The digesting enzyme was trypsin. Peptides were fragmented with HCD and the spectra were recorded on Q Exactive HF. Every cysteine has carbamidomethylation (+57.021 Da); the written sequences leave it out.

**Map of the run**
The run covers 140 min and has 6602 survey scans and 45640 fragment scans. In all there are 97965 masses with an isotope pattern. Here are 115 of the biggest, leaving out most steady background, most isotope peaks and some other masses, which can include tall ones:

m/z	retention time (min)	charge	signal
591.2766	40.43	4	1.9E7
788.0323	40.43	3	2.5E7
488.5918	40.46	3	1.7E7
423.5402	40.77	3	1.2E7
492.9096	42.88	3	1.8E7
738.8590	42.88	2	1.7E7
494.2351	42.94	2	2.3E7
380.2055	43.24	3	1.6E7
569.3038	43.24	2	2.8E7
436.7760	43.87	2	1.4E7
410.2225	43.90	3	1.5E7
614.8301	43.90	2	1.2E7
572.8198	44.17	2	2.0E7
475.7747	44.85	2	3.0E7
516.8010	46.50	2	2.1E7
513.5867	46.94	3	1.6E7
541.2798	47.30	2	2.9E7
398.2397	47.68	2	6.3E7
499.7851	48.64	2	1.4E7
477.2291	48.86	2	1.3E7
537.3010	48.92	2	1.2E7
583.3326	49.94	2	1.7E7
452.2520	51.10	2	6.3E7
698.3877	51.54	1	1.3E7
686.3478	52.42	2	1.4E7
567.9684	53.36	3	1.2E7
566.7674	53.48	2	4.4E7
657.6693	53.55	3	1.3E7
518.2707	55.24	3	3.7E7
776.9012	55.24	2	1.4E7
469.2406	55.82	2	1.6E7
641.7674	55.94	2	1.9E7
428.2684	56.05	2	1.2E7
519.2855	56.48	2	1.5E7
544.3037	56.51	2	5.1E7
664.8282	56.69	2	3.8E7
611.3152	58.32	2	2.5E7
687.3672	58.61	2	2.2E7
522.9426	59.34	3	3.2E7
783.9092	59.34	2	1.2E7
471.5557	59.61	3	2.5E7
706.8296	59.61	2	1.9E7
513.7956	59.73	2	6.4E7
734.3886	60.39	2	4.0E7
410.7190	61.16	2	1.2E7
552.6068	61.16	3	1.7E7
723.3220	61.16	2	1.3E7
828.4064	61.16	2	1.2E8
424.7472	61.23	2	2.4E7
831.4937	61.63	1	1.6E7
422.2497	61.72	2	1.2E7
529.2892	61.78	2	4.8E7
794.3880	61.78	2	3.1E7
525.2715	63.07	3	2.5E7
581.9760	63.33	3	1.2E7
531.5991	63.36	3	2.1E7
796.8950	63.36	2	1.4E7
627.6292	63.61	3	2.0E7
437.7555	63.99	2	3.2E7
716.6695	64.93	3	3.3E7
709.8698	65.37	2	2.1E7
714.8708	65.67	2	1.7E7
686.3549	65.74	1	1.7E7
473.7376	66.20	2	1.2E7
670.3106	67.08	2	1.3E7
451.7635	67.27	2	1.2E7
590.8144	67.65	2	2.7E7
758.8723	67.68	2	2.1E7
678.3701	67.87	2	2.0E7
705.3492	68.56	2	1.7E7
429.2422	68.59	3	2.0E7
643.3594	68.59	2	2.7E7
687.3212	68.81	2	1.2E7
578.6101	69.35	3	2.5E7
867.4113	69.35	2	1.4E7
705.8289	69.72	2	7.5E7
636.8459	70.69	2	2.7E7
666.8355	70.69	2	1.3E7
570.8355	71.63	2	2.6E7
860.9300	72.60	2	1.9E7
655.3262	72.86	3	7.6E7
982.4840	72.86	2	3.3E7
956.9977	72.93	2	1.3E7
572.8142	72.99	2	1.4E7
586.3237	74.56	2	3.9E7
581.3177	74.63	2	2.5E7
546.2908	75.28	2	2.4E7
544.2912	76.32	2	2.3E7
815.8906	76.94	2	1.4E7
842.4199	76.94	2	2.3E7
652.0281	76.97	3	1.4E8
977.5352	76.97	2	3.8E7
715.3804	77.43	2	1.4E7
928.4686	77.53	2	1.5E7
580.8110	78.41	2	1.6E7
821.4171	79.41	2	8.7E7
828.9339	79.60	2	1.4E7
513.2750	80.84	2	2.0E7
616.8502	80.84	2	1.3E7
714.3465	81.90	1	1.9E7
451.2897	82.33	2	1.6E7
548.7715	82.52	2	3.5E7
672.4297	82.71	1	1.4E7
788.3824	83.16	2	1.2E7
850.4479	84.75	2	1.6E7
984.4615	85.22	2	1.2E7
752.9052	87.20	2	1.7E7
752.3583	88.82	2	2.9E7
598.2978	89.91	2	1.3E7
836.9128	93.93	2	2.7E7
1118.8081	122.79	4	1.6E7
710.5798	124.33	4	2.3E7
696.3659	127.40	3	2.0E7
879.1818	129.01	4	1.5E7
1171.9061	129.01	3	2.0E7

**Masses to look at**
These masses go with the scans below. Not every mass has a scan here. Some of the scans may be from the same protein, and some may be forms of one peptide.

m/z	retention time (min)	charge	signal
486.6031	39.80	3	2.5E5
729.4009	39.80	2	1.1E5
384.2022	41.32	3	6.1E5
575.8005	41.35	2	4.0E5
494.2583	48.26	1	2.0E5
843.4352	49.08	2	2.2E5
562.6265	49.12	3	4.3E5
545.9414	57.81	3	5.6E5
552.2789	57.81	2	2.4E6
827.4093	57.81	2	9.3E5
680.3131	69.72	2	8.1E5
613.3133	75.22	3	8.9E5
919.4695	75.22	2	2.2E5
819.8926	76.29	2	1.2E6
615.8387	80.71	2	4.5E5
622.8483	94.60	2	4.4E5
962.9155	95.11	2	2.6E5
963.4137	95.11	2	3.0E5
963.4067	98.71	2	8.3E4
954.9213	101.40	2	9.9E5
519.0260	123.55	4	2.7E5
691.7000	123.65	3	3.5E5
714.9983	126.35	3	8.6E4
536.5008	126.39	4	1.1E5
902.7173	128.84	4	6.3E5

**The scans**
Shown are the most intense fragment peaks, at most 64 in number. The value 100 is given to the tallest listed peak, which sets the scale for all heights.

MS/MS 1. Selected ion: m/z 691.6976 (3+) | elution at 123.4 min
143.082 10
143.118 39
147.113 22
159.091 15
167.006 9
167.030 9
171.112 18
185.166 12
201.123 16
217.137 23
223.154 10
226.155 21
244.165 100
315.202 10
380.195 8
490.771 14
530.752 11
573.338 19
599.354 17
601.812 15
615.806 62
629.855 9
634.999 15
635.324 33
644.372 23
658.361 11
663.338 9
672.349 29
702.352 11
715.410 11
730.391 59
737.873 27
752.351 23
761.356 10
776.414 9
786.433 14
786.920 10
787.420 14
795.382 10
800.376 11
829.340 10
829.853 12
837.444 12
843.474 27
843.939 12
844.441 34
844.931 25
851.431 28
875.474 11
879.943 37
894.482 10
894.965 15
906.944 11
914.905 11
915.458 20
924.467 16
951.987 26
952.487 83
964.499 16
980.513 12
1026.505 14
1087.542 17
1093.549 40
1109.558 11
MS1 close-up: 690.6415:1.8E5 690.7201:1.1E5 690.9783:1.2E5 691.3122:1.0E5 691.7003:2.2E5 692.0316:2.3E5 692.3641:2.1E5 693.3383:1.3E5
Top candidate: GLDTDHLVIEHIMVNAAPK
Match confidence: secure, 99%
Peak assignments: AA internal = 143.082, a2 = 143.118, y1 = 147.113, b2 = 171.112, y2-H2O = 226.155, y2 = 244.165, y3 = 315.202, y9++ = 490.771, y6 = 599.354, b11++ = 615.806, y17+++ = 634.999, b12-H2O++ = 663.338, b12++ = 672.349, y7 = 730.391, b13++ = 737.873, b7 = 752.351, y14++ = 786.433, b14++ = 787.420, y8 = 843.474, y15++ = 843.939, b15++ = 844.441, b8 = 851.431, b16++ = 879.943, y16++ = 894.482, b17-NH3++ = 906.944, b17++ = 915.458, y17++ = 951.987, b9 = 964.499, b10 = 1093.549, y10 = 1109.558

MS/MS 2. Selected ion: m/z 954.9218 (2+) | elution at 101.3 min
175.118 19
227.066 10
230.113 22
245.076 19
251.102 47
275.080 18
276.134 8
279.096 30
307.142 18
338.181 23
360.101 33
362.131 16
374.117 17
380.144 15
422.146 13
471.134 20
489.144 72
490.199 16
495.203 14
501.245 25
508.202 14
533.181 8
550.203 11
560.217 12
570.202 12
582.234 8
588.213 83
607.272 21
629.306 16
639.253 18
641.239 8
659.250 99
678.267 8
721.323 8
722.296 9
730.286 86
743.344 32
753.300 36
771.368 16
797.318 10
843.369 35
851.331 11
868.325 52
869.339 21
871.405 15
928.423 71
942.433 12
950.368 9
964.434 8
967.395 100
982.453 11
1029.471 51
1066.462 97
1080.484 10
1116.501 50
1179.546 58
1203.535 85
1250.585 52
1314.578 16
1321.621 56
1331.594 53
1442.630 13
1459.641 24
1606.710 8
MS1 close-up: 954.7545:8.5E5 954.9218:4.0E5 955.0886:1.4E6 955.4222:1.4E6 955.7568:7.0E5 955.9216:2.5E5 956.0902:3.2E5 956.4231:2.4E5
Top candidate: GDEDIEALVVDNGSGMCK
Match confidence: secure, 99%
Peak assignments: y2 = 307.142, DED internal = 360.101, y4 = 495.203, y5 = 582.234, y6 = 639.253, b6-H2O = 641.239, b6 = 659.250, b7 = 730.286, y7 = 753.300, b8 = 843.369, y8 = 868.325, b9 = 942.433, y9-NH3 = 950.368, y9 = 967.395, y10 = 1066.462, y11 = 1179.546, y12 = 1250.585

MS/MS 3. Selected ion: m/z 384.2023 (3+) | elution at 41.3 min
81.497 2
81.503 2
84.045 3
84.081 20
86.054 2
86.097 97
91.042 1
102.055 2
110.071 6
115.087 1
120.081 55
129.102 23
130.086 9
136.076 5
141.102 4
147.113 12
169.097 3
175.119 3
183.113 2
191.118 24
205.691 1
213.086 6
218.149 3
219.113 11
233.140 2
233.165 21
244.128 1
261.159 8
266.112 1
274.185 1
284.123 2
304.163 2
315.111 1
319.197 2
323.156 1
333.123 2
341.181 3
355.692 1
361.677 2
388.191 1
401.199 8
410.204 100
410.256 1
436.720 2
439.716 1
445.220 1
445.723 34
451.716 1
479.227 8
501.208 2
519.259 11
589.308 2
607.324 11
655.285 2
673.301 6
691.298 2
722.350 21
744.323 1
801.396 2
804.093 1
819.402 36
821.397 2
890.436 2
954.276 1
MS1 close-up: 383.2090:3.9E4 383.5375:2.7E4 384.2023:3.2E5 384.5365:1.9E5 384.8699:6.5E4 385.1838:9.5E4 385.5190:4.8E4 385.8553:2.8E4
Top candidate: IFAPDKCTAK
Match confidence: secure, 99%
Peak assignments: imm. K-NH3 = 84.081, imm. L/I = 86.097, imm. F = 120.081, y1-H2O = 129.102, y1-NH3 = 130.086, AP-CO internal = 141.102, y1 = 147.113, AP internal = 169.097, FA-CO internal = 191.118, PD internal = 213.086, y2 = 218.149, FA internal = 219.113, a2 = 233.165, DK internal = 244.128, b2 = 261.159, APD internal = 284.123, y5++ = 304.163, CTA-H2O internal = 315.111, y3 = 319.197, CTA internal = 333.123, PDK internal = 341.181, y6++ = 361.677, y7-H2O++ = 401.199, y7++ = 410.204, y8-H2O++ = 436.720, y8++ = 445.723, y4 = 479.227, PDKC internal = 501.208, y9++ = 519.259, y5-H2O = 589.308, y5 = 607.324, PDKCTA internal = 673.301, y6 = 722.350, y7-H2O = 801.396, y7 = 819.402, y8 = 890.436

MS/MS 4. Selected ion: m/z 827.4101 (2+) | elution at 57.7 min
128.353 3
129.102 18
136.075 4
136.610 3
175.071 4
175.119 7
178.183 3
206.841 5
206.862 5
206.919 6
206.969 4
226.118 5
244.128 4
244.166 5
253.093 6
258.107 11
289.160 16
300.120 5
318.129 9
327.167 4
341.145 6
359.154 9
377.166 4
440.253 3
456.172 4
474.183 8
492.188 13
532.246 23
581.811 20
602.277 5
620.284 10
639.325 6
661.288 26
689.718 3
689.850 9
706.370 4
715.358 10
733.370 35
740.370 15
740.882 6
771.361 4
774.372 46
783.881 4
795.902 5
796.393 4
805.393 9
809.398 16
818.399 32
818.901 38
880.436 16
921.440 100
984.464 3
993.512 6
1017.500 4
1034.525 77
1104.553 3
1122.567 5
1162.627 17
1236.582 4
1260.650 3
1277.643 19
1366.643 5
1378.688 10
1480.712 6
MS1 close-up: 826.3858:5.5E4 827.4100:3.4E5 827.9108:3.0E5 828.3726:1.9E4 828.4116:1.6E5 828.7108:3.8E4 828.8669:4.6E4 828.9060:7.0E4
Top candidate: TSSTDKIFLENENR
Match confidence: uncertain, 55%
Could also be: TSTSDKIFLENENR, outside chance, 15%
Peak assignments for the leading candidate: SS internal = 175.071, y1 = 175.119, DK internal = 244.128, b3-H2O = 258.107, y2 = 289.160, b4-H2O = 359.154, b4 = 377.166, b5-H2O = 474.183, b5 = 492.188, y4 = 532.246, y9++ = 581.811, b6-H2O = 602.277, b6 = 620.284, y10++ = 639.325, y5 = 661.288, y11++ = 689.850, b7-H2O = 715.358, b7 = 733.370, y6 = 774.372, prec-H2O++ = 818.399, prec-NH3++ = 818.901, b8 = 880.436, y7 = 921.440, b9 = 993.512, y8-NH3 = 1017.500, y8 = 1034.525, b10-H2O = 1104.553, b10 = 1122.567, y9 = 1162.627, y10 = 1277.643, y11 = 1378.688

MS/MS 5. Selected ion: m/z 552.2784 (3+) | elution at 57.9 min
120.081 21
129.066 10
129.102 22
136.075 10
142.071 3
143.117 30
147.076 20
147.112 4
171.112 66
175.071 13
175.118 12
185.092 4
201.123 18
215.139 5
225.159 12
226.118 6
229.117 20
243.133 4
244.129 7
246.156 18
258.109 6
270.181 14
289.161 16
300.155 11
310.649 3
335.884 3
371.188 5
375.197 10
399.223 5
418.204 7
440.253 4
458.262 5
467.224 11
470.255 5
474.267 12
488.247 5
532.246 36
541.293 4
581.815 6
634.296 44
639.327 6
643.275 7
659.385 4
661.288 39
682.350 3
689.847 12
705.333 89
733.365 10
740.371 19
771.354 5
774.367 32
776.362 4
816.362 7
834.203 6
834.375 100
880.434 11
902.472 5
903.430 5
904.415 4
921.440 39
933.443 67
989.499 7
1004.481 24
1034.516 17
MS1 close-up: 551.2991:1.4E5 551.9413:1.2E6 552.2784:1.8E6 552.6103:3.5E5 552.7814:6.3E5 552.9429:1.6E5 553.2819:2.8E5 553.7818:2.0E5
Top candidate: TSTSDKIFLENENR picked at isotope +1
Match confidence: probable, 95%
Peak assignments: imm. F = 120.081, y1 = 175.118, y4-NH3++ = 258.109, y2 = 289.161, b6++ = 310.649, y3 = 418.204, y4 = 532.246, y9++ = 581.815, y10++ = 639.327, y5-H2O = 643.275, y5 = 661.288, b7 = 733.365, y6 = 774.367, b8 = 880.434, y7-H2O = 903.430, y7-NH3 = 904.415, y7 = 921.440, y8 = 1034.516

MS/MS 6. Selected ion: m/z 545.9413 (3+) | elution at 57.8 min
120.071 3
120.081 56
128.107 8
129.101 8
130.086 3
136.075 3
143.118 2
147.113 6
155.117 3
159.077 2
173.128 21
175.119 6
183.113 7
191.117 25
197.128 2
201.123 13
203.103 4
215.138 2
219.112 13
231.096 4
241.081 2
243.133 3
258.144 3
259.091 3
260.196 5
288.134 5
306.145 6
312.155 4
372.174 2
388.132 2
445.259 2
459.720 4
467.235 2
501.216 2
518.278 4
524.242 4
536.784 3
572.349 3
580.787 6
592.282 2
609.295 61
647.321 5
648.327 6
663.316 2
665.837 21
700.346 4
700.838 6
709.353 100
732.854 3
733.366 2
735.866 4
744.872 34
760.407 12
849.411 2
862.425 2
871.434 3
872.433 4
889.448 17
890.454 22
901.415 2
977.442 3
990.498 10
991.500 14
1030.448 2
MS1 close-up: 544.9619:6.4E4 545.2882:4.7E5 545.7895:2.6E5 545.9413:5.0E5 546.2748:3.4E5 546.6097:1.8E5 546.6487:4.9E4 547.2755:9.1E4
Top candidate: no confident match

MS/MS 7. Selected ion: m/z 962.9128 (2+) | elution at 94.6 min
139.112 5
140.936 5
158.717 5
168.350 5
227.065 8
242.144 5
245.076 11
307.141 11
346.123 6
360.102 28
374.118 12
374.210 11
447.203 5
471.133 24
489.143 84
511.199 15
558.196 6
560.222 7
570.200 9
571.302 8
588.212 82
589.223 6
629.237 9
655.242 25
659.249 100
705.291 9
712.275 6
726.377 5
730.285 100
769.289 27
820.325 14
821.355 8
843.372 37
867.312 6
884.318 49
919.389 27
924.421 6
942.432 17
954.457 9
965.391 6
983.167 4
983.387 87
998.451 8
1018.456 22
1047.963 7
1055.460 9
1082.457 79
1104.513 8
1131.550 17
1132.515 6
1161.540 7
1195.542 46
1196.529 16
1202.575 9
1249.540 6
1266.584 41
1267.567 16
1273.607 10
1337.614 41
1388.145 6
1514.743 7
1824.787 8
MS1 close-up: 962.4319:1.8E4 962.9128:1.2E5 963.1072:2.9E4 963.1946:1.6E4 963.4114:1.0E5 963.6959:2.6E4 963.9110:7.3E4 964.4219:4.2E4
Relative to scan 2, this peptide measures about 15.98 Da heavier. Recurring here: that scan's b6, b7, b8, b9 and y2. Shifted by that mass: that scan's y6 to 655.242, y7 to 769.289, y8 to 884.318, y9 to 983.387, y10 to 1082.457.
Top candidate: GDEDIEALVVDNGSGM[Oxidation]CK
Match confidence: probable, 90%
Peak assignments: DE-H2O internal = 227.065, DE internal = 245.076, y2 = 307.141, DED internal = 360.102, y4-CH4SO = 447.203, y4 = 511.199, y6 = 655.242, b6 = 659.249, y7-CH4SO = 705.291, b7-H2O = 712.275, b7 = 730.285, y7 = 769.289, y8-CH4SO = 820.325, b8 = 843.372, y8 = 884.318, y9-CH4SO = 919.389, b9-H2O = 924.421, b9 = 942.432, y9-H2O = 965.391, y9 = 983.387, y10-CH4SO = 1018.456, y10 = 1082.457, y11 = 1195.542, y12-CH4SO = 1202.575, y12-NH3 = 1249.540, y12 = 1266.584

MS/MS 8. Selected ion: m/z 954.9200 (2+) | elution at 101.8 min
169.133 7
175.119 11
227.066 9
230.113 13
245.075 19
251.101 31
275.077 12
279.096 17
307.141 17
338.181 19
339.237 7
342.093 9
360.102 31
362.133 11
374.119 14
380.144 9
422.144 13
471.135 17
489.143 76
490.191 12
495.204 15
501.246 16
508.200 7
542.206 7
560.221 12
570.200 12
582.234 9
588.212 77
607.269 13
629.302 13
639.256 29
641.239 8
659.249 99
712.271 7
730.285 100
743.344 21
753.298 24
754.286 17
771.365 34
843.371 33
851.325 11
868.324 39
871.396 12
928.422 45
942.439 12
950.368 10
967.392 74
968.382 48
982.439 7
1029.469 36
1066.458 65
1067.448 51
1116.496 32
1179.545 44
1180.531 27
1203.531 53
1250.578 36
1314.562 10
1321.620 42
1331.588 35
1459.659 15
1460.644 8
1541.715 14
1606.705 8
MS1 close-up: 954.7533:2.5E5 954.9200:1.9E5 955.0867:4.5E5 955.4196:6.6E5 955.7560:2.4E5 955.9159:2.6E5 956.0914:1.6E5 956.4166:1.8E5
The same precursor as scan 2 and at about the same time. Shared peaks include that scan's y5, y6, y7, y8, y9, y10, y11 and y12.
Top candidate: GDEDIEALVVDNGSGMCK
Match confidence: secure, 99%
Peak assignments: y2 = 307.141, DED-H2O internal = 342.093, DED internal = 360.102, y4 = 495.204, y5 = 582.234, y6 = 639.256, b6-H2O = 641.239, b6 = 659.249, b7-H2O = 712.271, b7 = 730.285, y7 = 753.298, b8 = 843.371, y8 = 868.324, b9 = 942.439, y9-NH3 = 950.368, y9 = 967.392, y10 = 1066.458, y11 = 1179.545, y12 = 1250.578

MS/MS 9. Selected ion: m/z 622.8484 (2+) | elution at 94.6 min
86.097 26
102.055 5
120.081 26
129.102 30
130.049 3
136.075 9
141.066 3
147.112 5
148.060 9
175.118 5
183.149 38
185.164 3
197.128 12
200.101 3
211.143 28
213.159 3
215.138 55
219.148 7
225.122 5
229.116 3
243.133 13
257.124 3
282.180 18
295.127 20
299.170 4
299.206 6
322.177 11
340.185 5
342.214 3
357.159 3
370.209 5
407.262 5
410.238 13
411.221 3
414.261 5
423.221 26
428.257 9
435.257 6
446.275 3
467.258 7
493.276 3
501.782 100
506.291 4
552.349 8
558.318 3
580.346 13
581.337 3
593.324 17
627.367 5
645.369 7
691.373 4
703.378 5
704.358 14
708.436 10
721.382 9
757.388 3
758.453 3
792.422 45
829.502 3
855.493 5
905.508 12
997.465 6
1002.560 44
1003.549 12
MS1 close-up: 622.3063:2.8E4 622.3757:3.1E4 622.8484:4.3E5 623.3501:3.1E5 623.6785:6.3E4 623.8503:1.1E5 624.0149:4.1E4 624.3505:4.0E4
Top candidate: ELPLAQGIKFE
Match confidence: secure, 99%
Peak assignments: imm. L/I = 86.097, a1 = 102.055, imm. F = 120.081, y1-H2O = 130.049, y1 = 148.060, LP-CO internal = 183.149, AQ internal = 200.101, LP internal = 211.143, a2 = 215.138, b2-H2O = 225.122, b2 = 243.133, AQG internal = 257.124, PLA internal = 282.180, y2 = 295.127, QGI internal = 299.170, GIK internal = 299.206, b3-H2O = 322.177, b3 = 340.185, LAQG internal = 370.209, PLAQ internal = 410.238, y3 = 423.221, b4-H2O = 435.257, GIKF internal = 446.275, PLAQG internal = 467.258, y9++ = 501.782, b5-H2O = 506.291, y10++ = 558.318, PLAQGI internal = 580.346, y5 = 593.324, b7-H2O = 691.373, y6-H2O = 703.378, y6-NH3 = 704.358, y6 = 721.382, y7 = 792.422, y8 = 905.508, y9 = 1002.560

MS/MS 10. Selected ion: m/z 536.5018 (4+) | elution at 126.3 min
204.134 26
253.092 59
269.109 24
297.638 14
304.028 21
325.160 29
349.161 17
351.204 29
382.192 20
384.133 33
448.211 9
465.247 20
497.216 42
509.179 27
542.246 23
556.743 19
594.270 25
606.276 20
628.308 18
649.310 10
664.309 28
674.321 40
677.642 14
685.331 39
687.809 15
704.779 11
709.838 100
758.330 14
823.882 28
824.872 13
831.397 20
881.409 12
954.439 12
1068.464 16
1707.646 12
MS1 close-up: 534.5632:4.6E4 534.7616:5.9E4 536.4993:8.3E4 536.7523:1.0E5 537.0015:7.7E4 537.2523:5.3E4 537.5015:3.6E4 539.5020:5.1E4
Top candidate: IMHDPMAMRPFMGYNFGK
Match confidence: secure, 99%
Peak assignments: y2 = 204.134, HD internal = 253.092, MH internal = 269.109, b5++ = 297.638, y3 = 351.204, b3 = 382.192, MHD internal = 384.133, y4 = 465.247, b4 = 497.216, b9++ = 542.246, b5 = 594.270, y5 = 628.308, b11++ = 664.309, y11++ = 674.321, y6 = 685.331, y12++ = 709.838, b13++ = 758.330, y14++ = 823.882, y15++ = 881.409

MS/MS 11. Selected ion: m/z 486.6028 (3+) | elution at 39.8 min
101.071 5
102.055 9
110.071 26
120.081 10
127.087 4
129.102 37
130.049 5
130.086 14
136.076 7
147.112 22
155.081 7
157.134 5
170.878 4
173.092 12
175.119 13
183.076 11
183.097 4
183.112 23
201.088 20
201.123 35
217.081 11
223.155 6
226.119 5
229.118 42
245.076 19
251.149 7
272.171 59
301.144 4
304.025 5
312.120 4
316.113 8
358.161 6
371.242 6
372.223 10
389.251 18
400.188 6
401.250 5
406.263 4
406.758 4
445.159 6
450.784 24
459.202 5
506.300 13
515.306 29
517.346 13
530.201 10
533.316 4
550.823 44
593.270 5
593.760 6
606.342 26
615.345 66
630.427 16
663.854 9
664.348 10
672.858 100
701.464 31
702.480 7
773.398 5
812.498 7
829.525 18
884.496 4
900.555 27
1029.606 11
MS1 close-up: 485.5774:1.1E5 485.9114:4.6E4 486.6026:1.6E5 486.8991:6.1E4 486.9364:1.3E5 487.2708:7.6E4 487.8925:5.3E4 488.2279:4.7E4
Top candidate: LDEAEAQALKGGKK
Match confidence: secure, 99%
Peak assignments: imm. Q = 101.071, imm. E = 102.055, y1-H2O = 129.102, y1-NH3 = 130.086, y1 = 147.112, EA-CO internal = 173.092, EA-H2O internal = 183.076, EA internal = 201.088, a2 = 201.123, DE-CO internal = 217.081, b2 = 229.118, DE internal = 245.076, DEA internal = 316.113, b3 = 358.161, y4-H2O = 371.242, y4-NH3 = 372.223, y4 = 389.251, y8-NH3++ = 406.758, DEAE internal = 445.159, y9++ = 450.784, y10-H2O++ = 506.300, y10++ = 515.306, y5 = 517.346, y11++ = 550.823, y12-H2O++ = 606.342, y12++ = 615.345, y6 = 630.427, y13-H2O++ = 663.854, y13-NH3++ = 664.348, y13++ = 672.858, y7 = 701.464, y8-NH3 = 812.498, y8 = 829.525, y9 = 900.555, y10 = 1029.606

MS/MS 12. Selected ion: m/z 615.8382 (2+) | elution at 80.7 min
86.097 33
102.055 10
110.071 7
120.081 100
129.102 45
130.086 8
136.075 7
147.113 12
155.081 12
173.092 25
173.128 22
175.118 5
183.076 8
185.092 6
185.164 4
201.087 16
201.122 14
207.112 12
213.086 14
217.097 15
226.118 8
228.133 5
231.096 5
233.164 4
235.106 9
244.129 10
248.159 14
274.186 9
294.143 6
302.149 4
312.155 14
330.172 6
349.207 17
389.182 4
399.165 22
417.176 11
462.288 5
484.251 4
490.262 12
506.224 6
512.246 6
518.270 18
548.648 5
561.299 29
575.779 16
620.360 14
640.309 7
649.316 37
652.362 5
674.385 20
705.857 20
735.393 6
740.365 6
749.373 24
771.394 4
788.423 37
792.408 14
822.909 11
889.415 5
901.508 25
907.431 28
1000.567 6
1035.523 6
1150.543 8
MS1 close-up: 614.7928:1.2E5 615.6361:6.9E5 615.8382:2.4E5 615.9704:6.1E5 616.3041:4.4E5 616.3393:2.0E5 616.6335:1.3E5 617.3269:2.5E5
Top candidate: TEVLNIGDTLR
Match confidence: secure, 98%
Peak assignments: imm. L/I = 86.097, imm. E = 102.055, y1 = 175.118, b2-H2O = 213.086, b2 = 231.096, b3-H2O = 312.155, y5 = 561.299, b6-H2O = 652.362, y6 = 674.385, y7-NH3 = 771.394, y7 = 788.423, y8 = 901.508, y9 = 1000.567
Apparently also in the isolation window: EAFSLFDKDGDGTITTK [z=3] - y1 = 147.113, b2 = 201.087, y2 = 248.159, y3 = 349.207, y4 = 462.288, y6 = 620.360, y8 = 792.408, y9 = 907.431, y10 = 1035.523

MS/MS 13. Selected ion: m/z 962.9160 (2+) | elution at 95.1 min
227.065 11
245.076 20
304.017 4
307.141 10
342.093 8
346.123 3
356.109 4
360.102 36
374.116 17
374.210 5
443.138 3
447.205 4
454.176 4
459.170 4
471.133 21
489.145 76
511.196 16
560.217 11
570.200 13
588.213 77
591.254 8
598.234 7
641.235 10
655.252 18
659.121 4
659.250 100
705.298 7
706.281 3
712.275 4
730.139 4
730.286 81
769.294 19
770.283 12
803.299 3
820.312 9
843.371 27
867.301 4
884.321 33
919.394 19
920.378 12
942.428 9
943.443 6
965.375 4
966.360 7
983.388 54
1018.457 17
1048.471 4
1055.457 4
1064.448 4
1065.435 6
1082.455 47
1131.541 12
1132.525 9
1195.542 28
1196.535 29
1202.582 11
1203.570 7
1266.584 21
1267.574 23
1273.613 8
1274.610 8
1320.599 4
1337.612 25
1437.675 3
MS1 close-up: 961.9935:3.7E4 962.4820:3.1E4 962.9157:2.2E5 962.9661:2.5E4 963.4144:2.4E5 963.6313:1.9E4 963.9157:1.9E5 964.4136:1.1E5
Same precursor as scan 7 and at about the same time. Shared peaks include that scan's y4, y6, y7, y8, y9, y10, y11 and y12.
Top candidate: GDEDIEALVVDNGSGM[Oxidation]CK
Match confidence: secure, 99%
Peak assignments: DE-H2O internal = 227.065, DE internal = 245.076, y2 = 307.141, DED-H2O internal = 342.093, DED internal = 360.102, y3 = 454.176, y4 = 511.196, y6-CH4SO = 591.254, y5 = 598.234, b6-H2O = 641.235, y6 = 655.252, b6 = 659.250, y7-CH4SO = 705.298, b7-H2O = 712.275, b7 = 730.286, y7 = 769.294, b8 = 843.371, y8-NH3 = 867.301, y8 = 884.321, y9-CH4SO = 919.394, y9-H2O = 965.375, y9-NH3 = 966.360, y9 = 983.388, y10-CH4SO = 1018.457, y10-H2O = 1064.448, y10-NH3 = 1065.435, y10 = 1082.455, y11-CH4SO = 1131.541, y11 = 1195.542, y11 13C = 1196.535, y12-CH4SO = 1202.582, y12 = 1266.584

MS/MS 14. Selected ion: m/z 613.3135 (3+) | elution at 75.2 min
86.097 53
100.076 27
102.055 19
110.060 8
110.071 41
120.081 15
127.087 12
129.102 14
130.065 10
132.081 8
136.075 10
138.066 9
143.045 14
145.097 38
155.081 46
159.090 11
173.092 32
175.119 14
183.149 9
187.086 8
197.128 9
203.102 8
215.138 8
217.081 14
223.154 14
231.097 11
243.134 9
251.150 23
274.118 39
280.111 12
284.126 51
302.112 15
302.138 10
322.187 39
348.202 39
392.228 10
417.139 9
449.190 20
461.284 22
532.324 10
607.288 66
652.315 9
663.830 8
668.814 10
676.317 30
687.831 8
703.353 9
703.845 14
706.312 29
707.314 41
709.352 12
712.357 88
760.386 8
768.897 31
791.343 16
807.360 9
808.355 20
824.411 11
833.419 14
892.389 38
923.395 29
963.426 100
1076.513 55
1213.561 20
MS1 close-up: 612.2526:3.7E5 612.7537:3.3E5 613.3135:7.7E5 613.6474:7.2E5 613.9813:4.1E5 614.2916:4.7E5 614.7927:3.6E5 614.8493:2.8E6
Top candidate: ATEIPLHIATDNLNCR
Match confidence: secure, 99%
Peak assignments: imm. L/I = 86.097, imm. E = 102.055, imm. H = 110.071, a2 = 145.097, b2-H2O = 155.081, b2 = 173.092, y1 = 175.119, TE-CO internal = 203.102, EI-CO internal = 215.138, TD internal = 217.081, LH-CO internal = 223.154, TE internal = 231.097, EI internal = 243.134, LH internal = 251.150, b3-H2O = 284.126, HIA internal = 322.187, PLH internal = 348.202, y3 = 449.190, IPLH internal = 461.284, PLHIA internal = 532.324, y10++ = 607.288, y11++ = 663.830, y5 = 676.317, y12-H2O++ = 703.353, y12-NH3++ = 703.845, y12++ = 712.357, y13-NH3++ = 760.386, y13++ = 768.897, y6 = 791.343, y14-H2O++ = 824.411, y14++ = 833.419, y7 = 892.389, y8 = 963.426, y9 = 1076.513, y10 = 1213.561

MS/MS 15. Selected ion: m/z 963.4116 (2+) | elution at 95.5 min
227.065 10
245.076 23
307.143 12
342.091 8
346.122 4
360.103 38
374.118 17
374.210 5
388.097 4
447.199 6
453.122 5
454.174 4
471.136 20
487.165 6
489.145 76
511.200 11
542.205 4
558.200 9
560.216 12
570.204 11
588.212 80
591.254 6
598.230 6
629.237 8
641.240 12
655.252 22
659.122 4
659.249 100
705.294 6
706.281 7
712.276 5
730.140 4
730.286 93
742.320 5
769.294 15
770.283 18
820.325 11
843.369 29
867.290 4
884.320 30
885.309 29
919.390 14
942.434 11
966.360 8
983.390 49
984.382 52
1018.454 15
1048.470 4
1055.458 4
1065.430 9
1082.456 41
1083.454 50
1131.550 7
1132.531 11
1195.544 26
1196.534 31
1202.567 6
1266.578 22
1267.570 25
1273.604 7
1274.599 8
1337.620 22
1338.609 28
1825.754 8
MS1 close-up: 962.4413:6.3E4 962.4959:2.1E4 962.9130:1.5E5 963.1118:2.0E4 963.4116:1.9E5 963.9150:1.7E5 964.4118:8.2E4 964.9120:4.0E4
Relative to scan 13, this peptide measures about 0.99 Da heavier. Shared peaks include scan 13's b6, b7, b8, y2, y3, y4, y5 and y6. Moved by the same mass: that scan's y7 to 770.283, y8 to 885.309, y9 to 984.382, y10 to 1083.454, y11 to 1196.534.
Top candidate: GDEDIEALVVDN[Deamidated]GSGM[Oxidation]CK
Match confidence: uncertain, 60%
Could also be: GDEDIEALVVDNGSGM[Oxidation]CK picked at isotope +1, outside chance, 35%
Peak assignments for the leading candidate: DE-H2O internal = 227.065, DE internal = 245.076, y2 = 307.143, DED-H2O internal = 342.091, DED internal = 360.103, y4-CH4SO = 447.199, y3 = 454.174, y4 = 511.200, y6-CH4SO = 591.254, y5 = 598.230, b6-H2O = 641.240, y6 = 655.252, b6 = 659.249, y7-CH4SO = 706.281, b7-H2O = 712.276, b7 = 730.286, y7 = 770.283, b8 = 843.369, y8-H2O = 867.290, y8 = 885.309, b9 = 942.434, y9-H2O = 966.360, y9 = 984.382, y10-H2O = 1065.430, y10 = 1083.454, y11-CH4SO = 1132.531, y11 = 1196.534, y12 = 1267.570

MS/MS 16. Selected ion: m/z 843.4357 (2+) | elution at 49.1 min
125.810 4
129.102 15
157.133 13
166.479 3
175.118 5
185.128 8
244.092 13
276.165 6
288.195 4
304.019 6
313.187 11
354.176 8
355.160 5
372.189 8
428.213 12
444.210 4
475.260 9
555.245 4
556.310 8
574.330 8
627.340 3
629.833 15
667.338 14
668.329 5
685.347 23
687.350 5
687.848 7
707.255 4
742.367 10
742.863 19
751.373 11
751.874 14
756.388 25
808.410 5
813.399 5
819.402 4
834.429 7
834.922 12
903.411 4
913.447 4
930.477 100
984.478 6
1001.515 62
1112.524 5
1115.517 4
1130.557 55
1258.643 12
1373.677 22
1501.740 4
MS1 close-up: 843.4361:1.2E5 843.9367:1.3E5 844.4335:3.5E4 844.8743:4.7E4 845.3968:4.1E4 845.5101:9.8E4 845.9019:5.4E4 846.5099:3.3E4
Top candidate: AIQDKQ[Deamidated]APMQVAQTR
Match confidence: secure, 99%
Peak assignments: a2 = 157.133, y1 = 175.118, b2 = 185.128, QD internal = 244.092, y2 = 276.165, b3 = 313.187, QDK internal = 372.189, b4 = 428.213, DKQ[Deamidated]A internal = 444.210, y4 = 475.260, b5 = 556.310, y5 = 574.330, y11++ = 629.833, b6-H2O = 667.338, b6-NH3 = 668.329, b6 = 685.347, y12++ = 687.350, y12++ 13C = 687.848, y13-H2O++ = 742.367, y13-NH3++ = 742.863, y13++ = 751.373, y13++ 13C = 751.874, b7 = 756.388, prec-H2O++ = 834.429, prec-NH3++ = 834.922, y8-NH3 = 913.447, y8 = 930.477, b9 = 984.478, y9 = 1001.515, b10 = 1112.524, y10 = 1130.557, y11 = 1258.643, y12 = 1373.677, y13 = 1501.740

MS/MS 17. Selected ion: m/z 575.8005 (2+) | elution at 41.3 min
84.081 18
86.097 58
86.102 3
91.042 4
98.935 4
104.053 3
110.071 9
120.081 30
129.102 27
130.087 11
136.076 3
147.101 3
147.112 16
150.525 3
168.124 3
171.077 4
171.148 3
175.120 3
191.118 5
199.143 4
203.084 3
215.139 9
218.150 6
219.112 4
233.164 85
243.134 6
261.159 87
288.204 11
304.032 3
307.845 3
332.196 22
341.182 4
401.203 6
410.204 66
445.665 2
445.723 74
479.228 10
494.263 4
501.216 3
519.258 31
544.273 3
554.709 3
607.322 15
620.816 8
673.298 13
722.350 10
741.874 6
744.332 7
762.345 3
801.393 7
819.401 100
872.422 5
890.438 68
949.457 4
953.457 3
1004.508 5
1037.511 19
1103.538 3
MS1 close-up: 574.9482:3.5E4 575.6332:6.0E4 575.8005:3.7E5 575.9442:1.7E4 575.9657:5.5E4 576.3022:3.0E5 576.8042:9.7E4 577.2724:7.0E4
The same neutral mass as scan 3, in a different charge state and at about the same time. Recurring here: that scan's y4, y5, y6, y7, y7++, y8, y8++ and y9++.
Top candidate: IFAPDKCTAK
Match confidence: secure, 99%
Peak assignments: imm. K-NH3 = 84.081, imm. L/I = 86.097, imm. F = 120.081, y1-H2O = 129.102, y1-NH3 = 130.087, y1 = 147.112, FA-CO internal = 191.118, y2 = 218.150, FA internal = 219.112, a2 = 233.164, b2 = 261.159, b3 = 332.196, PDK internal = 341.182, y7-H2O++ = 401.203, y7++ = 410.204, y8++ = 445.723, y4 = 479.228, y9++ = 519.258, b5 = 544.273, y5 = 607.322, PDKCTA internal = 673.298, y6 = 722.350, y7-H2O = 801.393, y7 = 819.401, y8-H2O = 872.422, y8 = 890.438, y9 = 1037.511

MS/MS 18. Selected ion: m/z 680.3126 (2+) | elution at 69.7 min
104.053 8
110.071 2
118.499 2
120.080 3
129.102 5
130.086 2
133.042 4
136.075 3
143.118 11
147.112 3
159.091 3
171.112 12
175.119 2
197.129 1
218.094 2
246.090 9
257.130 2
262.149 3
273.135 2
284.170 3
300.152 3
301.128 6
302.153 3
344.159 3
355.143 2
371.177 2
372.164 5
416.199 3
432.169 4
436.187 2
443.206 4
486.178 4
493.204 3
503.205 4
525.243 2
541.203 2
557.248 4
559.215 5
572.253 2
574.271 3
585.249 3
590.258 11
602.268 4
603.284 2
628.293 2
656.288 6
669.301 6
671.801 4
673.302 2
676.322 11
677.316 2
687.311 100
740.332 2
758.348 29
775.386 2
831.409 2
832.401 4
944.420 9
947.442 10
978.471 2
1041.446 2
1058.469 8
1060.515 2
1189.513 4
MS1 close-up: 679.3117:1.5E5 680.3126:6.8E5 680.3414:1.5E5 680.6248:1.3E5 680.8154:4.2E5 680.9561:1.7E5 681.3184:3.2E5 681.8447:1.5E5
Top candidate: AVMNWAPPGCEK
Match confidence: secure, 99%
Peak assignments: imm. M = 104.053, y1-H2O = 129.102, y1-NH3 = 130.086, imm. C(cam) = 133.042, a2 = 143.118, y1 = 147.112, imm. W = 159.091, b2 = 171.112, MN-CO internal = 218.094, MN internal = 246.090, NW-CO internal = 273.135, NW internal = 301.128, b3 = 302.153, y6++ = 344.159, NWA internal = 372.164, b4 = 416.199, MNW internal = 432.169, y3 = 436.187, y4 = 493.204, MNWA internal = 503.205, PPGCE internal = 541.203, y5-H2O = 572.253, b5-NH3 = 585.249, y5 = 590.258, b5 = 602.268, b6-NH3 = 656.288, y6-H2O = 669.301, prec-NH3++ = 671.801, b6 = 673.302, y6 = 687.311, y7-H2O = 740.332, y7 = 758.348, y8 = 944.420, y9-NH3 = 1041.446, y9 = 1058.469, y10 = 1189.513

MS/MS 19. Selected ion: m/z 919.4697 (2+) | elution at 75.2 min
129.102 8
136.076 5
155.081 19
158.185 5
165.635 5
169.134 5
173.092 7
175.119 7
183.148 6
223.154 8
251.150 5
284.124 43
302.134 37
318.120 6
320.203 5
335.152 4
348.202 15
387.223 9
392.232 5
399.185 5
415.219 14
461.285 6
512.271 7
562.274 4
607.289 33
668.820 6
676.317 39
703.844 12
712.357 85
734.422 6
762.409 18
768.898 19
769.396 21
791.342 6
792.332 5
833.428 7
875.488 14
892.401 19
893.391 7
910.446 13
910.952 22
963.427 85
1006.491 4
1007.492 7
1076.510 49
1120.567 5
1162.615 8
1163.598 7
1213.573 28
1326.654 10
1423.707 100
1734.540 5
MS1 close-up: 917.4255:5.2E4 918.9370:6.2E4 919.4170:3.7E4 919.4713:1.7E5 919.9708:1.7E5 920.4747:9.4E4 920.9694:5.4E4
The same neutral mass as scan 14, in a different charge state and at about the same time. Shared peaks include scan 14's y7, y8, y9, y10, y10++, y12++, y13++ and y14++.
Top candidate: ATEIPLHIATDNLNCR
Match confidence: secure, 99%
Peak assignments: b2-H2O = 155.081, b2 = 173.092, y1 = 175.119, LH-CO internal = 223.154, LH internal = 251.150, b3-H2O = 284.124, b3 = 302.134, y2-NH3 = 318.120, y2 = 335.152, PLH internal = 348.202, a4 = 387.223, b4 = 415.219, IPLH internal = 461.285, b5 = 512.271, y4 = 562.274, y10++ = 607.289, y5 = 676.317, y12-NH3++ = 703.844, y12++ = 712.357, a7 = 734.422, b7 = 762.409, y13++ = 768.898, y13++ 13C = 769.396, y6 = 791.342, y14++ = 833.428, b8 = 875.488, y7 = 892.401, prec-H2O++ = 910.446, prec-NH3++ = 910.952, y8 = 963.427, y9 = 1076.510, b11 = 1162.615, y10 = 1213.573, y11 = 1326.654, y12 = 1423.707

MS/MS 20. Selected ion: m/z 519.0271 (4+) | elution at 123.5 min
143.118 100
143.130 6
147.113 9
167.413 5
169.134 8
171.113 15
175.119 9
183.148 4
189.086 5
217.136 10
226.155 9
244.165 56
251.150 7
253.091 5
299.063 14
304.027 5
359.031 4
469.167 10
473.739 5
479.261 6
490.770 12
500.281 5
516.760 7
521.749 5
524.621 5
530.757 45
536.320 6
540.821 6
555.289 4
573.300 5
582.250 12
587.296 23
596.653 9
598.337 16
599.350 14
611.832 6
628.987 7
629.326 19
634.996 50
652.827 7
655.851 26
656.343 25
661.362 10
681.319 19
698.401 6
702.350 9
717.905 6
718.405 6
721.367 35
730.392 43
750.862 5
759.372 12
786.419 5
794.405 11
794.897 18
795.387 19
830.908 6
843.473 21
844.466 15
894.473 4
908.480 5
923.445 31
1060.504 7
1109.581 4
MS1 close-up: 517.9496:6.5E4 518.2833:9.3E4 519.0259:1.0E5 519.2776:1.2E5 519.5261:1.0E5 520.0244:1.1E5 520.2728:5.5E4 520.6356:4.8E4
Same neutral mass as scan 1, at another charge and at about the same time. Shared peaks include that scan's y2, y6, y7, y8, y9++, y10, y16++ and y17+++.
Top candidate: GLDTDHLVIEHIMVNAAPK
Match confidence: secure, 99%
Peak assignments: a2 = 143.118, y1 = 147.113, b2 = 171.113, y2-H2O = 226.155, y2 = 244.165, HL internal = 251.150, DH internal = 253.091, DTDH internal = 469.167, VIEH internal = 479.261, y9++ = 490.770, y5 = 500.281, y14+++ = 524.621, y10++ = 555.289, y16+++ = 596.653, y6 = 599.350, y11++ = 611.832, y17+++ = 634.996, y12++ = 661.362, y13++ = 717.905, y13++ 13C = 718.405, y7 = 730.392, y8 = 843.473, y16++ = 894.473, y10 = 1109.581

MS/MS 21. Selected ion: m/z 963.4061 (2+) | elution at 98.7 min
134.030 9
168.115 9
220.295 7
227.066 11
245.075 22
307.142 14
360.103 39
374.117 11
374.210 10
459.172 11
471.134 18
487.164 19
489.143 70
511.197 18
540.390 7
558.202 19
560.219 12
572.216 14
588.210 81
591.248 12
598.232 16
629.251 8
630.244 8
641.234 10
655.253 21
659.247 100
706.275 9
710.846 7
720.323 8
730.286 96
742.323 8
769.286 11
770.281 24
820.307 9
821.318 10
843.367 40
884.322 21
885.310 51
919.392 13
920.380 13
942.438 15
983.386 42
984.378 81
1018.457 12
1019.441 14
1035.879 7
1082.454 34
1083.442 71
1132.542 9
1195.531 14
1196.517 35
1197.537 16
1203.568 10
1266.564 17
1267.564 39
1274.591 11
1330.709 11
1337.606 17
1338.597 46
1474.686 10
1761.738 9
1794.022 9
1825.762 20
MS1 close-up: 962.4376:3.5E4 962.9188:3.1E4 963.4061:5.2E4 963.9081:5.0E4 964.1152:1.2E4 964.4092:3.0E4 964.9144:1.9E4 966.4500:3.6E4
Relative to scan 13, the neutral mass is about 0.98 Da heavier. Shared peaks include scan 13's b6, b7, b8, y2, y4, y5 and y6. Shifted by that mass: that scan's y7 to 770.281, y8 to 885.310, y9 to 984.378, y10 to 1083.442, y11 to 1196.517.
Top candidate: GDEDIEALVVDN[Deamidated]GSGM[Oxidation]CK
Match confidence: secure, 98%
Peak assignments: DE-H2O internal = 227.066, DE internal = 245.075, y2 = 307.142, DED internal = 360.103, y4 = 511.197, y5 = 598.232, b6-H2O = 641.234, y6 = 655.253, b6 = 659.247, b7 = 730.286, y7 = 770.281, b8 = 843.367, y8 = 885.310, y9-CH4SO = 920.380, b9 = 942.438, y9 = 984.378, y10-CH4SO = 1019.441, y10 = 1083.442, y11 = 1196.517, y12-CH4SO = 1203.568, y12 = 1267.564

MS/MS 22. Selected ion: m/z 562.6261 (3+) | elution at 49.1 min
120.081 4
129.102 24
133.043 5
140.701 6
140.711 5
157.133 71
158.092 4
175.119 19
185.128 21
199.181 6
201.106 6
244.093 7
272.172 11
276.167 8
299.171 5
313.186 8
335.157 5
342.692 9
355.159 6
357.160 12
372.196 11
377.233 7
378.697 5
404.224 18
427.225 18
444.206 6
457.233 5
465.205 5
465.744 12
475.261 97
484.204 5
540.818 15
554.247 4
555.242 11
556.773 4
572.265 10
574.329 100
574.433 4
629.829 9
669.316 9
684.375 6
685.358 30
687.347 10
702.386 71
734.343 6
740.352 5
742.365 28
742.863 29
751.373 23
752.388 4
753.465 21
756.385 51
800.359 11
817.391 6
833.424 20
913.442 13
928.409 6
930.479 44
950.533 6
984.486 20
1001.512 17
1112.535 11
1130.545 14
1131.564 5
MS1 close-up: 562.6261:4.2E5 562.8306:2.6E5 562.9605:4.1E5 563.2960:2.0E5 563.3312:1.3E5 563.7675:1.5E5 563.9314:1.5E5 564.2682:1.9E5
The same neutral mass as scan 16, in a different charge state and at about the same time. Recurring here: that scan's y2, y4, y5, y8, y9, y11++, y12++ and y13++.
Top candidate: AIQDKQ[Deamidated]APMQVAQTR
Match confidence: secure, 98%
Peak assignments: a2 = 157.133, y1-NH3 = 158.092, y1 = 175.119, b2 = 185.128, QD internal = 244.093, y2 = 276.167, QVA internal = 299.171, b3 = 313.186, y6-H2O++ = 342.692, PMQ internal = 357.160, b7++ = 378.697, y3 = 404.224, b8++ = 427.225, DKQ[Deamidated]A internal = 444.206, y8-NH3++ = 457.233, y8++ = 465.744, y4 = 475.261, b10++ = 556.773, y5 = 574.329, y11++ = 629.829, y6-H2O = 684.375, b6 = 685.358, y12++ = 687.347, y6 = 702.386, y13-H2O++ = 742.365, y13-NH3++ = 742.863, y13++ = 751.373, b7 = 756.385, y7 = 833.424, y8-NH3 = 913.442, y8 = 930.479, b9 = 984.486, y9 = 1001.512, b10 = 1112.535

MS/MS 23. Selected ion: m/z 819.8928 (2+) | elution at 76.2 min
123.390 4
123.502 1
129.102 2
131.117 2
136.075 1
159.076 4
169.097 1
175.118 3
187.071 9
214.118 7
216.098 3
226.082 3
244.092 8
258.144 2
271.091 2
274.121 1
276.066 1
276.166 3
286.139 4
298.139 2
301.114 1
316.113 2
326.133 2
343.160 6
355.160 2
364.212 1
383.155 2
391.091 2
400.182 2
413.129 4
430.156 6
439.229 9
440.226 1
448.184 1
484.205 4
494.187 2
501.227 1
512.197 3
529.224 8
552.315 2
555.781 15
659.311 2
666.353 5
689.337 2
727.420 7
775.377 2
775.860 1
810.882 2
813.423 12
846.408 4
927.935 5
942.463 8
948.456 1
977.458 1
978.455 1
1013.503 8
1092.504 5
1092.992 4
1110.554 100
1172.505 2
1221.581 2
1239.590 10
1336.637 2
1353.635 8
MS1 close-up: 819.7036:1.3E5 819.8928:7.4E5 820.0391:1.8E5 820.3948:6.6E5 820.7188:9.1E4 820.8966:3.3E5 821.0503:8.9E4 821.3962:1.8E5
Top candidate: unidentified

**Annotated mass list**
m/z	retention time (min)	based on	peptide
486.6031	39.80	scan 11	LDEAEAQALKGGKK
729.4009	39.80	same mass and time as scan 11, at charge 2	LDEAEAQALKGGKK
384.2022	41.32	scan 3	IFAPDKCTAK
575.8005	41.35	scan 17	IFAPDKCTAK
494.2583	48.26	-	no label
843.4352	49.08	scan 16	AIQDKQ[Deamidated]APMQVAQTR
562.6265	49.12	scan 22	AIQDKQ[Deamidated]APMQVAQTR
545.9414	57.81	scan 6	no label
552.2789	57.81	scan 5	TSTSDKIFLENENR picked at isotope +1
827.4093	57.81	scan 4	TSSTDKIFLENENR (uncertain)
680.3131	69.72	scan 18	AVMNWAPPGCEK
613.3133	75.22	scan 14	ATEIPLHIATDNLNCR
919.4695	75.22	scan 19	ATEIPLHIATDNLNCR
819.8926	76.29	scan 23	no label
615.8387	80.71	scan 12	TEVLNIGDTLR
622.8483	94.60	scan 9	ELPLAQGIKFE
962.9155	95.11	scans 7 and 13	GDEDIEALVVDNGSGM[Oxidation]CK
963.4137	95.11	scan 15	GDEDIEALVVDN[Deamidated]GSGM[Oxidation]CK (uncertain)
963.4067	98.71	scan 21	GDEDIEALVVDN[Deamidated]GSGM[Oxidation]CK
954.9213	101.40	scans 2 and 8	GDEDIEALVVDNGSGMCK
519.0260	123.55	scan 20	GLDTDHLVIEHIMVNAAPK
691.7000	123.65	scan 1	GLDTDHLVIEHIMVNAAPK
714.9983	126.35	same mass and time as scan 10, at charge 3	IMHDPMAMRPFMGYNFGK
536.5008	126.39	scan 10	IMHDPMAMRPFMGYNFGK
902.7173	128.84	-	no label